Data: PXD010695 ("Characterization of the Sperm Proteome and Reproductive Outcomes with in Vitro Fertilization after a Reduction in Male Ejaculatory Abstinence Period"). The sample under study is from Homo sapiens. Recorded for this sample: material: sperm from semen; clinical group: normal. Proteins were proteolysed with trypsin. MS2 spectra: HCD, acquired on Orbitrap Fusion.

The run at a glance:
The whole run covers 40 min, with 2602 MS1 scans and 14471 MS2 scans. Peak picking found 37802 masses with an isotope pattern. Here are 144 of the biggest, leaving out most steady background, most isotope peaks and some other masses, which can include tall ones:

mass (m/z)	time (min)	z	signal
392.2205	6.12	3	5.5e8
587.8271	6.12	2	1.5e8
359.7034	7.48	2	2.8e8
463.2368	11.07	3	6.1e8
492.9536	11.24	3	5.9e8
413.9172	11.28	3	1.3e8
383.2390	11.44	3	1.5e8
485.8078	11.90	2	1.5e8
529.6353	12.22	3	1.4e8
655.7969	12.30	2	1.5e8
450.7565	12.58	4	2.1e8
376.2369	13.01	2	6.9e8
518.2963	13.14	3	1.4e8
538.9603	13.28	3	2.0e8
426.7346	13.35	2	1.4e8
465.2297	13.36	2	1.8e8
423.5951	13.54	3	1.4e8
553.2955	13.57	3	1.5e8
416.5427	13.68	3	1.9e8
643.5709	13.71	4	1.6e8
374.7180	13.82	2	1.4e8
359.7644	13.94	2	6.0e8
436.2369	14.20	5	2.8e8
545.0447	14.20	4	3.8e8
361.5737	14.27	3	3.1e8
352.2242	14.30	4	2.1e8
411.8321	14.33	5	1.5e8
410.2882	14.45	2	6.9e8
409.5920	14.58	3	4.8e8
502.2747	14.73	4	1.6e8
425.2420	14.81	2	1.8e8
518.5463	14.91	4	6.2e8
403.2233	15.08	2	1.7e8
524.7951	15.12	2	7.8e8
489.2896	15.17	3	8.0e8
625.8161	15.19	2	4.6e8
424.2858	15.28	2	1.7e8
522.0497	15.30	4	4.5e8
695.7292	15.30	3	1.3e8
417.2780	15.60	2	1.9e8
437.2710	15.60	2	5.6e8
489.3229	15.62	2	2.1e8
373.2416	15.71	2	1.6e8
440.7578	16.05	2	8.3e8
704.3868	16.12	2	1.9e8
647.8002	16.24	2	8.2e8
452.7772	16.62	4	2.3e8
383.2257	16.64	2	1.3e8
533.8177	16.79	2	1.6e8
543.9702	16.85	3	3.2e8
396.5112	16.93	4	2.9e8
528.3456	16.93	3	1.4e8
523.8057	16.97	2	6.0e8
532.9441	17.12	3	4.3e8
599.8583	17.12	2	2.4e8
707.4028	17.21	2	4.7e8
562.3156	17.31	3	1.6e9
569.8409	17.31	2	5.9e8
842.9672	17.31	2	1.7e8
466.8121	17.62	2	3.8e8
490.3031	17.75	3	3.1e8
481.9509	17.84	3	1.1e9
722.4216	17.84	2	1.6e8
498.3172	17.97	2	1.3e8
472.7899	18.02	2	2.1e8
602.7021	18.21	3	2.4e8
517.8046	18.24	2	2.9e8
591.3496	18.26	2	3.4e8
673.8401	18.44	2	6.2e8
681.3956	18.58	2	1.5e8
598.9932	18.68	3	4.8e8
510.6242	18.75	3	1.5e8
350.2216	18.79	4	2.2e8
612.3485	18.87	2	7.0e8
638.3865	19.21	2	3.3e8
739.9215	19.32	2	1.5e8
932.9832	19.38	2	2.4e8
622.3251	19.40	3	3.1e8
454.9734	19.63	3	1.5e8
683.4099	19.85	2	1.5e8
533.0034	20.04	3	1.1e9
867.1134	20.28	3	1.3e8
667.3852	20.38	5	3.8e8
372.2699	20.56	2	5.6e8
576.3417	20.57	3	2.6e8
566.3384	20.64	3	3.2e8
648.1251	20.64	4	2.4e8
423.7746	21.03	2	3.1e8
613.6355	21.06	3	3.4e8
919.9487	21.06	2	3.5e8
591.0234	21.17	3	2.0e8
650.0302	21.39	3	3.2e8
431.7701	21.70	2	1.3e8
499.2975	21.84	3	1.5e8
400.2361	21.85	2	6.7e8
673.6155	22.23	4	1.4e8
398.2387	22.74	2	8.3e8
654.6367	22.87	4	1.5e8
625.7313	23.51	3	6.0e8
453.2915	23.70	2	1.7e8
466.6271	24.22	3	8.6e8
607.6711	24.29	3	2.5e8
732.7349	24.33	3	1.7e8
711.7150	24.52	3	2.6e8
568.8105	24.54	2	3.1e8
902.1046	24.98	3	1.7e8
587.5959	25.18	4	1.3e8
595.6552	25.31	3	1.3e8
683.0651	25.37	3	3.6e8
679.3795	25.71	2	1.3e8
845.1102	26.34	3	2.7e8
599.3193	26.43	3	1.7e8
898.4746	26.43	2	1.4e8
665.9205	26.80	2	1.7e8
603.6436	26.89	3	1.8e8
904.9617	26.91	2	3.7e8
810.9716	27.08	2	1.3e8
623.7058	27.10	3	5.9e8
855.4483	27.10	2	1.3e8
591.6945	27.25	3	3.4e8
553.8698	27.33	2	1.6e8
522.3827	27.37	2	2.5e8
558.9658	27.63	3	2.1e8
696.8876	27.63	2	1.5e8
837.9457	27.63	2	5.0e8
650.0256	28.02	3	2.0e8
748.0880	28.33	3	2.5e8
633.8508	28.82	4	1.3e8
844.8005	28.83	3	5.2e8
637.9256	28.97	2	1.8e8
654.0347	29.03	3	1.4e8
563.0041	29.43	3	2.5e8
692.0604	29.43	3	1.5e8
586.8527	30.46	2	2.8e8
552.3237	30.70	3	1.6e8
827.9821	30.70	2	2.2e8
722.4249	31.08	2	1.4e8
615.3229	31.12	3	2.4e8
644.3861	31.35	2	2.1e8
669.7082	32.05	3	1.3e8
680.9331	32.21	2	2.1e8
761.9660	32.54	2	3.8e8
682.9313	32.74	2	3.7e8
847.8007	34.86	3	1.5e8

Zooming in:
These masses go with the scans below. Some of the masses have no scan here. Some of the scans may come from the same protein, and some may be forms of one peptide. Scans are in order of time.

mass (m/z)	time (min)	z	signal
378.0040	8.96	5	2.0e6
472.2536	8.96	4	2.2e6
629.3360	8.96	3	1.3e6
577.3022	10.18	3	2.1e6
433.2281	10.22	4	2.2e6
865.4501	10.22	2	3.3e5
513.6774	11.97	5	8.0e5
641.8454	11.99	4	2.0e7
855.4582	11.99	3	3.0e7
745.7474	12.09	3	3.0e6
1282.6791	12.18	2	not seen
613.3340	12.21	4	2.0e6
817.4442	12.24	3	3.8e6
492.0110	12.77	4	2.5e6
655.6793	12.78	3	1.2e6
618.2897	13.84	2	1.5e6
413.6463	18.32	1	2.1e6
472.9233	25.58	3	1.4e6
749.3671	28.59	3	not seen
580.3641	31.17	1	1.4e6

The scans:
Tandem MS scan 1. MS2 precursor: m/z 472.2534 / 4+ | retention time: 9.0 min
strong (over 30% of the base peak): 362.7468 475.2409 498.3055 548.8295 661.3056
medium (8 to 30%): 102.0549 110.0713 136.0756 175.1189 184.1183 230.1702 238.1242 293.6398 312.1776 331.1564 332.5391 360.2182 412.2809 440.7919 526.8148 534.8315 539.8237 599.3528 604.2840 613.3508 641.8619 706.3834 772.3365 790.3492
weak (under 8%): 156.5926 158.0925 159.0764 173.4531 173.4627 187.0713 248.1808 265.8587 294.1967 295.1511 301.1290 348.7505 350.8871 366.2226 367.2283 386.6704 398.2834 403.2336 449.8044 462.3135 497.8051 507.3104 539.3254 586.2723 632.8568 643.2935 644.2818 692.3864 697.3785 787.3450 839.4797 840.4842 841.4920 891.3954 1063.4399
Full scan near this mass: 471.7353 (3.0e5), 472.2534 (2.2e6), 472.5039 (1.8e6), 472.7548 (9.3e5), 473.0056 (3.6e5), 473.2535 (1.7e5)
Hits:
1. [TMT6plex]-HK[TMT6plex]VGDTEGEYHR, 0.99
Source protein: A-kinase anchor protein 4 (AKAP4, Q5JQC9)
Assignments: {"102.0549": "imm(E)", "110.0713": "imm(H)", "136.0756": "imm(Y)", "156.5926": "y2^2+", "158.0925": "y1-NH3", "159.0764": "internal EG-CO", "175.1189": "y1", "184.1183": "b1^2+", "187.0713": "internal EG", "230.1702": "intact tag", "238.1242": "y3^2+", "293.6398": "y4-H2O^2+", "294.1967": "b4^3+", "295.1511": "y2-NH3", "301.1290": "internal YH", "312.1776": "y2", "331.1564": "y5^2+", "332.5391": "b5^3+", "362.7468": "b2^2+", "366.2226": "b6^3+", "367.2283": "b1", "386.6704": "y6-H2O^2+", "412.2809": "b3^2+", "440.7919": "b4^2+", "475.2409": "y3", "498.3055": "b5^2+", "539.8237": "b6-H2O^2+", "548.8295": "b6^2+", "586.2723": "y4-H2O", "604.2840": "y4", "613.3508": "b7^2+", "632.8568": "b8-H2O^2+", "641.8619": "b8^2+", "643.2935": "y5-H2O", "644.2818": "y5-NH3", "661.3056": "y5", "697.3785": "b9-H2O^2+", "706.3834": "b9^2+", "772.3365": "y6-H2O", "790.3492": "y6", "891.3954": "y7", "1063.4399": "y9"}

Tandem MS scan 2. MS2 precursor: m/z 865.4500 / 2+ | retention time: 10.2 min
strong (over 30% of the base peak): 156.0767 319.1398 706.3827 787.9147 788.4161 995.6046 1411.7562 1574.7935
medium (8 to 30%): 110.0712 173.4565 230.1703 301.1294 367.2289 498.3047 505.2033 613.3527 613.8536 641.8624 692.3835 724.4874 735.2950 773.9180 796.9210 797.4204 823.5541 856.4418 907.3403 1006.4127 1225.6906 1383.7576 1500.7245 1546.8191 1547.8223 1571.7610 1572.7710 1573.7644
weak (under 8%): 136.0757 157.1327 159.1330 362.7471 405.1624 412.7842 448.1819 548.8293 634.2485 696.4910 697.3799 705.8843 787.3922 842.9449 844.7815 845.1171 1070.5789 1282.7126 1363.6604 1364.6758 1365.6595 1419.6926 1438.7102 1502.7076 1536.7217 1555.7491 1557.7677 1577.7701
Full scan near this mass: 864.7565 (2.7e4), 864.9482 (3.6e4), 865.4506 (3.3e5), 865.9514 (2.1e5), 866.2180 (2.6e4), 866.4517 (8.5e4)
Relative to scan 1, this peptide measures about 156.10 Da lighter. The peaks in common include scan 1's b1, b5^2+, b6^2+, b7^2+, b8^2+ and b9^2+. Shifted by that mass: that scan's y2 to 156.0767 (y1 here), y3 to 319.1398 (y2 here), y4 to 448.1819 (y3 here), y5 to 505.2033 (y4 here), y6 to 634.2485 (y5 here).
Hits:
1. [TMT6plex]-HK[TMT6plex]VGDTEGEYH, 0.99
Source protein: A-kinase anchor protein 4 (AKAP4, Q5JQC9)
Assignments: {"110.0712": "imm(H)", "136.0757": "imm(Y)", "156.0767": "y1", "230.1703": "intact tag", "301.1294": "y2-H2O", "319.1398": "y2", "367.2289": "b1", "448.1819": "y3", "498.3047": "b5^2+", "505.2033": "y4", "548.8293": "b6^2+", "613.3527": "b7^2+", "613.8536": "b7^2+ isotope", "634.2485": "y5", "641.8624": "b8^2+", "696.4910": "a2", "697.3799": "b9-H2O^2+", "706.3827": "b9^2+", "724.4874": "b2", "735.2950": "y6", "787.9147": "b10^2+", "788.4161": "b10^2+ isotope", "823.5541": "b3", "856.4418": "parent-H2O^2+", "907.3403": "y8", "995.6046": "b5", "1006.4127": "y9", "1225.6906": "b7", "1282.7126": "b8", "1363.6604": "y10", "1383.7576": "a9", "1411.7562": "b9"}

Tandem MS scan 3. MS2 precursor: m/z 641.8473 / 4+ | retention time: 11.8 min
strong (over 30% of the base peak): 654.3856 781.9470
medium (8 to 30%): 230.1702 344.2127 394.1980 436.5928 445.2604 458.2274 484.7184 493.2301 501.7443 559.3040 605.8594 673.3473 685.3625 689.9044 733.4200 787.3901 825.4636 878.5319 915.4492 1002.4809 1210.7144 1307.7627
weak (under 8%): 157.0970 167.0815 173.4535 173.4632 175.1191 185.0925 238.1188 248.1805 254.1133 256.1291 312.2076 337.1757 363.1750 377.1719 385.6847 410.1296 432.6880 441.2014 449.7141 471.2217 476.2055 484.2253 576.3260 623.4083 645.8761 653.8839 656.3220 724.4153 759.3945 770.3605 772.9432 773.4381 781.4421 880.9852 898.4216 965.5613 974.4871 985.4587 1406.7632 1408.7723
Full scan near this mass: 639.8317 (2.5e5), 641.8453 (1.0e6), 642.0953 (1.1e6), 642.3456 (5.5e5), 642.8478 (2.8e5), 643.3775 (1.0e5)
Hits:
1. [TMT6plex]-NTNNNQSPSAPPAK[TMT6plex]PPSTQR, 0.99
Source protein: A-kinase anchor protein 4 (AKAP4, Q5JQC9)
Assignments: {"157.0970": "internal SP-CO", "167.0815": "internal SP-H2O", "175.1191": "y1", "185.0925": "internal SP", "230.1702": "intact tag", "238.1188": "internal PSA-H2O", "256.1291": "internal PSA", "344.2127": "b1", "436.5928": "y10^3+", "445.2604": "b2", "559.3040": "b3", "605.8594": "y9^2+", "623.4083": "internal PPAK[TMT6plex]", "645.8761": "y10-NH3^2+", "654.3856": "y10^2+", "656.3220": "b4-NH3", "673.3473": "b4", "685.3625": "y6", "689.9044": "y11^2+", "724.4153": "y12-H2O^2+", "733.4200": "y12^2+", "759.3945": "a5", "770.3605": "b5-NH3", "772.9432": "y13-H2O^2+", "773.4381": "y13-NH3^2+", "781.9470": "y13^2+", "787.3901": "b5", "825.4636": "y14^2+", "880.9852": "y15-NH3^2+", "898.4216": "b6-NH3", "915.4492": "b6", "974.4871": "a7", "985.4587": "b7-NH3", "1002.4809": "b7", "1210.7144": "y9", "1307.7627": "y10"}

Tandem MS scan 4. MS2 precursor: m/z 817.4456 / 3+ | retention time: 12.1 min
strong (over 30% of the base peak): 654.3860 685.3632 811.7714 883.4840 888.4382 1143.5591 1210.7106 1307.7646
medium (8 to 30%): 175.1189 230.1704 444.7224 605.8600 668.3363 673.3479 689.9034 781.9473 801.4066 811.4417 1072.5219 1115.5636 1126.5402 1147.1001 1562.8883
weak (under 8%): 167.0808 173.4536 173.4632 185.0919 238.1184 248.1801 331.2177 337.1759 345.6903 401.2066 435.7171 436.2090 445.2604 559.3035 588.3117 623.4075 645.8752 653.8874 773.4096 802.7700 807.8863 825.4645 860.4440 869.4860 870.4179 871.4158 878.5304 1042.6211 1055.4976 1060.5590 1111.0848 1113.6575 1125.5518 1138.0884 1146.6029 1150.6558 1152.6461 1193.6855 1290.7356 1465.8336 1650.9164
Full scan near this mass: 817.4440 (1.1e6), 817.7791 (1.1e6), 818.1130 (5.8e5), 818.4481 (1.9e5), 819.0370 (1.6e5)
Against scan 3, the neutral mass is about 114.05 Da lighter. Shared peaks include that scan's y6, y9, y9^2+, y10, y10^2+, y11^2+, y13^2+ and y14^2+. Shifted by that mass: that scan's b2 to 331.2177 (b1 here), b3 to 445.2604 (b2 here), b4 to 559.3035 (b3 here), b5 to 673.3479 (b4 here), b6 to 801.4066 (b5 here).
Hits:
1. [TMT6plex]-TNNNQSPSAPPAK[TMT6plex]PPSTQR, 0.99
Source protein: A-kinase anchor protein 4 (AKAP4, Q5JQC9)
Assignments: {"167.0808": "internal SP-H2O", "175.1189": "y1", "185.0919": "internal SP", "230.1704": "intact tag", "331.2177": "b1", "445.2604": "b2", "559.3035": "b3", "588.3117": "y5", "605.8600": "y9^2+", "623.4075": "internal PPAK[TMT6plex]", "645.8752": "y10-NH3^2+", "654.3860": "y10^2+", "668.3363": "y6-NH3", "673.3479": "b4", "685.3632": "y6", "689.9034": "y11^2+", "773.4096": "a5", "781.9473": "y13^2+", "801.4066": "b5", "811.4417": "parent-H2O^3+", "811.7714": "parent-NH3^3+", "825.4645": "y14^2+", "860.4440": "a6", "871.4158": "b6-NH3", "883.4840": "b13^2+", "888.4382": "b6", "1042.6211": "y7", "1055.4976": "b8-NH3", "1060.5590": "y18^2+", "1072.5219": "b8", "1113.6575": "y8", "1115.5636": "a9", "1125.5518": "b9-H2O", "1126.5402": "b9-NH3", "1143.5591": "b9", "1193.6855": "y9-NH3", "1210.7106": "y9", "1290.7356": "y10-NH3", "1307.7646": "y10", "1465.8336": "y12", "1562.8883": "y13"}

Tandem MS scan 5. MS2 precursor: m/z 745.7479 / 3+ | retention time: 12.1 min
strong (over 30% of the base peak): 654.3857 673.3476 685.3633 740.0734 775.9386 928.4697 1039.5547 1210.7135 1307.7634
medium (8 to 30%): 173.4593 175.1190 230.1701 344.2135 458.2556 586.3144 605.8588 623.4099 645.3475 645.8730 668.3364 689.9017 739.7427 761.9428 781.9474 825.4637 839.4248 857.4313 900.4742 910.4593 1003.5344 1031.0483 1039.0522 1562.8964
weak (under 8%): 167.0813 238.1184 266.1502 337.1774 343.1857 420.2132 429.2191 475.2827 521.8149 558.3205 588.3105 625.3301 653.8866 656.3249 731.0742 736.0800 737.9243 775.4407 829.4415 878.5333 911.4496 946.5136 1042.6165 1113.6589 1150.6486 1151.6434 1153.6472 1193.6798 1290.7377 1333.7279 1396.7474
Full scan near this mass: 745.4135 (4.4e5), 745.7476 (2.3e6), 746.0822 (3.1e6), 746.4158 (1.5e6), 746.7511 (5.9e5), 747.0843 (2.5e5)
Compared with scan 4, this peptide measures about 215.09 Da lighter. Recurring here: that scan's y9, y9^2+, y10, y10^2+, y11^2+, y13, y13^2+ and y14^2+. Shifted by that mass: scan 4's b3 to 344.2135 (b1 here), b4 to 458.2556 (b2 here), b5 to 586.3144 (b3 here), b6 to 673.3476 (b4 here), b8 to 857.4313 (b6 here).
Hits:
1. [TMT6plex]-NNQSPSAPPAK[TMT6plex]PPSTQR, 0.99
Source protein: A-kinase anchor protein 4 (AKAP4, Q5JQC9)
Assignments: {"175.1190": "y1", "230.1701": "intact tag", "266.1502": "internal APP", "343.1857": "y6^2+", "344.2135": "b1", "458.2556": "b2", "521.8149": "y7^2+", "558.3205": "a3", "586.3144": "b3", "588.3105": "y5", "605.8588": "y9^2+", "623.4099": "internal PPAK[TMT6plex]", "645.3475": "a4", "645.8730": "y10-NH3^2+", "654.3857": "y10^2+", "656.3249": "b4-NH3", "668.3364": "y6-NH3", "673.3476": "b4", "685.3633": "y6", "689.9017": "y11^2+", "739.7427": "parent-H2O^3+", "740.0734": "parent-NH3^3+", "775.9386": "b11^2+", "781.9474": "y13^2+", "825.4637": "y14^2+", "829.4415": "a6", "839.4248": "b6-H2O", "857.4313": "b6", "900.4742": "a7", "910.4593": "b7-H2O", "911.4496": "b7-NH3", "928.4697": "b7", "946.5136": "y16^2+", "1042.6165": "y7", "1113.6589": "y8", "1193.6798": "y9-NH3", "1210.7135": "y9", "1290.7377": "y10-NH3", "1307.7634": "y10", "1562.8964": "y13"}

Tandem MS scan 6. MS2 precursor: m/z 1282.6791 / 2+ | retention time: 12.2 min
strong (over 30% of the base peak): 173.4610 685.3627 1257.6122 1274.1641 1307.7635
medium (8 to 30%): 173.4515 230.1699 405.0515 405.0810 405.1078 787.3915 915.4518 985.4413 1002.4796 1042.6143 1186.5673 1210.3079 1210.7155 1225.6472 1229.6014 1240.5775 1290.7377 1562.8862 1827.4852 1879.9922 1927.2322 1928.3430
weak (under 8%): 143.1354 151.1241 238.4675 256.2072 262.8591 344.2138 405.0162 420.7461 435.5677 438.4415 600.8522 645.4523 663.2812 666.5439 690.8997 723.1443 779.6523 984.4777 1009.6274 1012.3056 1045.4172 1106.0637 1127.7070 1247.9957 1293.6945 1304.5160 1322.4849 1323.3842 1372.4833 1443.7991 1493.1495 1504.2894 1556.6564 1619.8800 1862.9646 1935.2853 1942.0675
The same neutral mass as scan 3, in a different charge state and at about the same time. The peaks in common include that scan's b1, b5, b6, b7, y6, y9 and y10.
Hits:
1. [TMT6plex]-NTNNNQSPSAPPAK[TMT6plex]PPSTQR, 0.90
Source protein: A-kinase anchor protein 4 (AKAP4, Q5JQC9)
Assignments: {"230.1699": "intact tag", "344.2138": "b1", "685.3627": "y6", "787.3915": "b5", "915.4518": "b6", "984.4777": "b7-H2O", "1002.4796": "b7", "1042.6143": "y7", "1186.5673": "b9", "1210.7155": "y9", "1229.6014": "a10", "1240.5775": "b10-NH3", "1257.6122": "b10", "1274.1641": "parent-NH3^2+", "1290.7377": "y10-NH3", "1307.7635": "y10", "1562.8862": "y13", "1862.9646": "b14-NH3", "1879.9922": "b14"}

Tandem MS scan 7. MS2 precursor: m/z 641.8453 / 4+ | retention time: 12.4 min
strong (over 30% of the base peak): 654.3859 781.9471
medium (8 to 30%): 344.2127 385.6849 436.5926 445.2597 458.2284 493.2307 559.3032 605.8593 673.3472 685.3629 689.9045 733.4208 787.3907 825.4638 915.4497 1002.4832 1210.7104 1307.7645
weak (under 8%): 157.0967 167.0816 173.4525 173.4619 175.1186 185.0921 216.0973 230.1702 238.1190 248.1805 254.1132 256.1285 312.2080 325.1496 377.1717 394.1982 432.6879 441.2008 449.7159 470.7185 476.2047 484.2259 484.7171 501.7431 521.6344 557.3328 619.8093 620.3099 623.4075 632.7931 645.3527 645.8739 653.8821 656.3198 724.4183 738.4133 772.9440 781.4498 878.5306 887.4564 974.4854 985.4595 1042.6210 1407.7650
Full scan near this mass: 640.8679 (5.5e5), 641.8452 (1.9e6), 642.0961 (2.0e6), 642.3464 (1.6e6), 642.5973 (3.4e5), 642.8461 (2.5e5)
Same precursor as scan 3. Recurring here: scan 3's y9^2+, y10, y10^2+, y10^3+, y11^2+, y12^2+, y13^2+ and y14^2+.
Hits:
1. [TMT6plex]-NTNNNQSPSAPPAK[TMT6plex]PPSTQR, 0.99
Source protein: A-kinase anchor protein 4 (AKAP4, Q5JQC9)
Assignments: {"157.0967": "internal SP-CO", "167.0816": "internal SP-H2O", "175.1186": "y1", "185.0921": "internal SP", "216.0973": "internal TN", "230.1702": "intact tag", "238.1190": "internal PSA-H2O", "256.1285": "internal PSA", "344.2127": "b1", "436.5926": "y10^3+", "445.2597": "b2", "521.6344": "y13^3+", "557.3328": "y8^2+", "559.3032": "b3", "605.8593": "y9^2+", "623.4075": "internal PPAK[TMT6plex]", "645.3527": "a4", "645.8739": "y10-NH3^2+", "654.3859": "y10^2+", "656.3198": "b4-NH3", "673.3472": "b4", "685.3629": "y6", "689.9045": "y11^2+", "724.4183": "y12-H2O^2+", "733.4208": "y12^2+", "772.9440": "y13-H2O^2+", "781.9471": "y13^2+", "787.3907": "b5", "825.4638": "y14^2+", "887.4564": "a6", "915.4497": "b6", "974.4854": "a7", "985.4595": "b7-NH3", "1002.4832": "b7", "1042.6210": "y7", "1210.7104": "y9", "1307.7645": "y10"}

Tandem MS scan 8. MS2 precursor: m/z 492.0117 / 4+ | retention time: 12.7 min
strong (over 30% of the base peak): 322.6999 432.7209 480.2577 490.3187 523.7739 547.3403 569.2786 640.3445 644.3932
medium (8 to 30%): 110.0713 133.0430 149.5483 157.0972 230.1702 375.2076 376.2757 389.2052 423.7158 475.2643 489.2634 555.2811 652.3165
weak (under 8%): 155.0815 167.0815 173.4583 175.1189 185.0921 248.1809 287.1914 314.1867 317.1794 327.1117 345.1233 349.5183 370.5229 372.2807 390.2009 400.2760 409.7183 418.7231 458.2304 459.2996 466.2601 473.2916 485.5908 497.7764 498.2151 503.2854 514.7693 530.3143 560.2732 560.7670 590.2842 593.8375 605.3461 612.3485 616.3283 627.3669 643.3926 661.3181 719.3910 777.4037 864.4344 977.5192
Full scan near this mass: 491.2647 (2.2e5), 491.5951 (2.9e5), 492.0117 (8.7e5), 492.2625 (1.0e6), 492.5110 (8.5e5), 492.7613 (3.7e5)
Hits:
1. [TMT6plex]-C[Carbamidomethyl]LHHSIC[Carbamidomethyl]PSPGNK[TMT6plex], 0.99
Source protein: A-kinase anchor protein 4 (AKAP4, Q5JQC9)
Assignments: {"110.0713": "imm(H)", "133.0430": "imm(C(cam))", "155.0815": "internal PG", "157.0972": "internal PS-CO", "167.0815": "internal PS-H2O", "185.0921": "internal PS", "230.1702": "intact tag", "314.1867": "y4-NH3^2+", "322.6999": "y4^2+", "327.1117": "internal C[Carbamidomethyl]PS-H2O", "345.1233": "internal C[Carbamidomethyl]PS", "376.2757": "y1", "389.2052": "b4^2+", "390.2009": "b1", "423.7158": "b5-H2O^2+", "432.7209": "b5^2+", "473.2916": "y2-NH3", "480.2577": "b6-H2O^2+", "489.2634": "b6^2+", "490.3187": "y2", "498.2151": "internal HSIC[Carbamidomethyl]", "503.2854": "b2", "530.3143": "y3-NH3", "547.3403": "y3", "560.2732": "b7-H2O^2+", "569.2786": "b7^2+", "612.3485": "a3", "627.3669": "y4-NH3", "640.3445": "b3", "644.3932": "y4", "652.3165": "b9-H2O^2+", "661.3181": "b9^2+", "777.4037": "b4", "864.4344": "b5", "977.5192": "b6"}

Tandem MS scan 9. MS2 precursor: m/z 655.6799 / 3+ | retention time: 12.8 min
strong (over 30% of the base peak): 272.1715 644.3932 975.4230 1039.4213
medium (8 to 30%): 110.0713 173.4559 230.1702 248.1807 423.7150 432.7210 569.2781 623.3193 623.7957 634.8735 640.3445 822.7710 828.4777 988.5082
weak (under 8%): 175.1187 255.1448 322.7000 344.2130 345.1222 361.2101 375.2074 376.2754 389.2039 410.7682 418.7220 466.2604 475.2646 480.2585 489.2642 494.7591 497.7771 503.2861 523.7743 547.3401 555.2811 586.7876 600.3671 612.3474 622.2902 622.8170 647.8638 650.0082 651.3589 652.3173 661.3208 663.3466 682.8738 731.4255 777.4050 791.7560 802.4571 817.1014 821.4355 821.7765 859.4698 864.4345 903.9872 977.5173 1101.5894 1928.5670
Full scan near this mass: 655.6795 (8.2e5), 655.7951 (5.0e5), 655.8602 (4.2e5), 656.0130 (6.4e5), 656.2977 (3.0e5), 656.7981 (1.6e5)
The same neutral mass as scan 8, at another charge and at about the same time. The peaks in common include that scan's b6, b6^2+, b7^2+, b9^2+, y1, y3, y4 and y4^2+.
Hits:
1. [TMT6plex]-C[Carbamidomethyl]LHHSIC[Carbamidomethyl]PSPGNK[TMT6plex], 0.99
Source protein: A-kinase anchor protein 4 (AKAP4, Q5JQC9)
Assignments: {"110.0713": "imm(H)", "230.1702": "intact tag", "322.7000": "y4^2+", "345.1222": "internal C[Carbamidomethyl]PS", "376.2754": "y1", "389.2039": "b4^2+", "423.7150": "b5-H2O^2+", "432.7210": "b5^2+", "480.2585": "b6-H2O^2+", "489.2642": "b6^2+", "494.7591": "y7^2+", "503.2861": "b2", "547.3401": "y3", "569.2781": "b7^2+", "612.3474": "a3", "640.3445": "b3", "644.3932": "y4", "650.0082": "parent-NH3^3+", "652.3173": "b9-H2O^2+", "661.3208": "b9^2+", "663.3466": "y10^2+", "731.4255": "y5", "777.4050": "b4", "828.4777": "y6", "864.4345": "b5", "977.5173": "b6", "988.5082": "y7", "1101.5894": "y8"}

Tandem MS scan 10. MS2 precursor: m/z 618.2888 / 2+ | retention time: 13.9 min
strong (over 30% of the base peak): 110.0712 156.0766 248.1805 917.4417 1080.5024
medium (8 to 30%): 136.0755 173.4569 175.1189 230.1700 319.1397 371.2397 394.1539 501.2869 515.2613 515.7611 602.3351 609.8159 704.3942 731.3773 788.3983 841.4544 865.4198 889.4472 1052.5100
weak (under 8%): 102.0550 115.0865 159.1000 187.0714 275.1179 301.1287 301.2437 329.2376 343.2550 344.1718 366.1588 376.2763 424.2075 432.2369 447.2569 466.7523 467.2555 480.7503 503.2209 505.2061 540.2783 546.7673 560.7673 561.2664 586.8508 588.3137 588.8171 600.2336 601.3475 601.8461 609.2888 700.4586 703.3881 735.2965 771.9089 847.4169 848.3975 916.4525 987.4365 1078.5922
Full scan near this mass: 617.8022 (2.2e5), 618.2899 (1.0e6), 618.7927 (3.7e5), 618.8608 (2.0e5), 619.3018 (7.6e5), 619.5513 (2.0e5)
Against scan 2, this peptide measures about 494.32 Da lighter. Recurring here: scan 2's y1, y2, y4 and y6. Shifted by that mass: scan 2's b3 to 329.2376 (b1 here), b5 to 501.2869 (b3 here), b7 to 731.3773 (b5 here), b8 to 788.3983 (b6 here), b9 to 917.4417 (b7 here).
Hits:
1. [TMT6plex]-VGDTEGEYH, 0.99
Source protein: A-kinase anchor protein 4 (AKAP4, Q5JQC9)
Assignments: {"102.0550": "imm(E)", "110.0712": "imm(H)", "136.0755": "imm(Y)", "156.0766": "y1", "187.0714": "internal EG", "230.1700": "intact tag", "301.1287": "y2-H2O", "301.2437": "a1", "319.1397": "y2", "329.2376": "b1", "501.2869": "b3", "505.2061": "y4", "602.3351": "b4", "609.2888": "parent-H2O^2+", "731.3773": "b5", "735.2965": "y6", "788.3983": "b6", "889.4472": "a7", "917.4417": "b7", "1052.5100": "a8", "1080.5024": "b8"}

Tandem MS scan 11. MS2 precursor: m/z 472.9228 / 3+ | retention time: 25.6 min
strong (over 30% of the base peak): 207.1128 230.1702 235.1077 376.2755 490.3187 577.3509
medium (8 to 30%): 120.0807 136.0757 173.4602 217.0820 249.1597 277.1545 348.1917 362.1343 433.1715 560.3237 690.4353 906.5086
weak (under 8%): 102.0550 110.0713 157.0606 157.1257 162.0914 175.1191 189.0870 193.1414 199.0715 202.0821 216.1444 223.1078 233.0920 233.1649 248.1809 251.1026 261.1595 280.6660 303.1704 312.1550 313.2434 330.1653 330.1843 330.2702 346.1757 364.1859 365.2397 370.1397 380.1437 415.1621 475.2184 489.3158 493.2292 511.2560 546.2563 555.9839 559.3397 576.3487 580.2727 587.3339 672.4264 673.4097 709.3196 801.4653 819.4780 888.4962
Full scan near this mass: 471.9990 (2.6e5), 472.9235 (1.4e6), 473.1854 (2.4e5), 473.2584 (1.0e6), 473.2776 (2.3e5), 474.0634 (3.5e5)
Hits:
1. SFLYSELSNK[TMT6plex], 0.99
Source protein: A-kinase anchor protein 4 (AKAP4, Q5JQC9)
Assignments: {"102.0550": "imm(E)", "120.0807": "imm(F)", "136.0757": "imm(Y)", "189.0870": "internal SE-CO", "199.0715": "internal SE-H2O", "202.0821": "internal SN", "207.1128": "a2", "217.0820": "internal SE", "223.1078": "internal YS-CO", "230.1702": "intact tag", "233.0920": "internal YS-H2O", "233.1649": "internal FL-CO", "235.1077": "b2", "249.1597": "internal LY-CO", "251.1026": "internal YS", "261.1595": "internal FL", "277.1545": "internal LY", "280.6660": "y3-NH3^2+", "312.1550": "internal SEL-H2O", "330.1653": "internal SEL", "330.1843": "b3-H2O", "346.1757": "internal LYS-H2O", "348.1917": "b3", "362.1343": "internal YSE-H2O", "364.1859": "internal LYS", "376.2755": "y1", "380.1437": "internal YSE", "490.3187": "y2", "493.2292": "internal LYSE", "511.2560": "b4", "559.3397": "y3-H2O", "560.3237": "y3-NH3", "577.3509": "y3", "580.2727": "b5-H2O", "672.4264": "y4-H2O", "673.4097": "y4-NH3", "690.4353": "y4", "709.3196": "b6-H2O", "801.4653": "y5-H2O", "819.4780": "y5", "888.4962": "y6-H2O", "906.5086": "y6"}

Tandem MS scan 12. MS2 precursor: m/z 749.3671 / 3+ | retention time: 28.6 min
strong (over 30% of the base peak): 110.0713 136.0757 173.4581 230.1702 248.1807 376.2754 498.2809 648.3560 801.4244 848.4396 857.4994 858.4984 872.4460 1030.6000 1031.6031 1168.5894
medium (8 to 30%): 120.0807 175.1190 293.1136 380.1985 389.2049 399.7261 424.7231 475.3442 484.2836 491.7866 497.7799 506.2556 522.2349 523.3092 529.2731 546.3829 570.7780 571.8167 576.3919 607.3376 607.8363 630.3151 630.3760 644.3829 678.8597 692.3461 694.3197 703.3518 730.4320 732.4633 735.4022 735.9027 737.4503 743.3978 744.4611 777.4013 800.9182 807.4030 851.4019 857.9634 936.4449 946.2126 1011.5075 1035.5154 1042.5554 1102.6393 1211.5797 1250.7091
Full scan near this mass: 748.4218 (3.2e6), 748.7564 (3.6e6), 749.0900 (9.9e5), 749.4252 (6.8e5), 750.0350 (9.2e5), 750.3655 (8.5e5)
Hits:
1. [TMT6plex]-IASEM[Oxidation]AYEAVELTAAEM[Oxidation]R, 0.99
Source protein: A-kinase anchor protein 4 (AKAP4, Q5JQC9)
Assignments: {"136.0757": "imm(Y)", "175.1190": "y1", "230.1702": "intact tag", "522.2349": "y4", "529.2731": "y5-CH4SO", "694.3197": "y6", "777.4013": "b5", "807.4030": "y7", "848.4396": "b6", "872.4460": "y8-CH4SO", "936.4449": "y8", "1011.5075": "b7", "1035.5154": "y9", "1042.5554": "y10-CH4SO", "1211.5797": "b9"}
Likely also present: [TMT6plex]-VSLDVNHFAPDELTVK[TMT6plex], 3+, precursor 748.09. Ions: y1 376.2754, y2 475.3442, y3 576.3919, b4 644.3829, b6 857.4994, y7 1030.6000

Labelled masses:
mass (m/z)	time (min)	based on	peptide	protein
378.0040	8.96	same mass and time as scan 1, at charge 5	[TMT6plex]-HK[TMT6plex]VGDTEGEYHR	AKAP4
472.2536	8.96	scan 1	[TMT6plex]-HK[TMT6plex]VGDTEGEYHR	AKAP4
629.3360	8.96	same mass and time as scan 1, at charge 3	[TMT6plex]-HK[TMT6plex]VGDTEGEYHR	AKAP4
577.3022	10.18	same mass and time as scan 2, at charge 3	[TMT6plex]-HK[TMT6plex]VGDTEGEYH	AKAP4
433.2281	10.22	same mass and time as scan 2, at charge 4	[TMT6plex]-HK[TMT6plex]VGDTEGEYH	AKAP4
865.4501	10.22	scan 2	[TMT6plex]-HK[TMT6plex]VGDTEGEYH	AKAP4
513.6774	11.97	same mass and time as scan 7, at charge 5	[TMT6plex]-NTNNNQSPSAPPAK[TMT6plex]PPSTQR	AKAP4
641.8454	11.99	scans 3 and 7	[TMT6plex]-NTNNNQSPSAPPAK[TMT6plex]PPSTQR	AKAP4
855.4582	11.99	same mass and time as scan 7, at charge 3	[TMT6plex]-NTNNNQSPSAPPAK[TMT6plex]PPSTQR	AKAP4
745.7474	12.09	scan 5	[TMT6plex]-NNQSPSAPPAK[TMT6plex]PPSTQR	AKAP4
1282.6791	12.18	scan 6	[TMT6plex]-NTNNNQSPSAPPAK[TMT6plex]PPSTQR	AKAP4
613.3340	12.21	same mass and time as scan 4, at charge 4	[TMT6plex]-TNNNQSPSAPPAK[TMT6plex]PPSTQR	AKAP4
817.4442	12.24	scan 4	[TMT6plex]-TNNNQSPSAPPAK[TMT6plex]PPSTQR	AKAP4
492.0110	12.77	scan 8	[TMT6plex]-C[Carbamidomethyl]LHHSIC[Carbamidomethyl]PSPGNK[TMT6plex]	AKAP4
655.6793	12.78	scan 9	[TMT6plex]-C[Carbamidomethyl]LHHSIC[Carbamidomethyl]PSPGNK[TMT6plex]	AKAP4
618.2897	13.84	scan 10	[TMT6plex]-VGDTEGEYH	AKAP4
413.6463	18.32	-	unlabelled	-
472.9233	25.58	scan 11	SFLYSELSNK[TMT6plex]	AKAP4
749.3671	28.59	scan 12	[TMT6plex]-IASEM[Oxidation]AYEAVELTAAEM[Oxidation]R	AKAP4
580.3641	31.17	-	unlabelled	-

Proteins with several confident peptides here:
- Scans 1, 2, 3, 4, 5, 6, 7, 8, 9, 10, 11 and 12: 9 peptides of A-kinase anchor protein 4 (AKAP4, Q5JQC9). These scans cover residues 138-149, 184-203, 246-258, 270-287 and 300-309 of its 854 residues.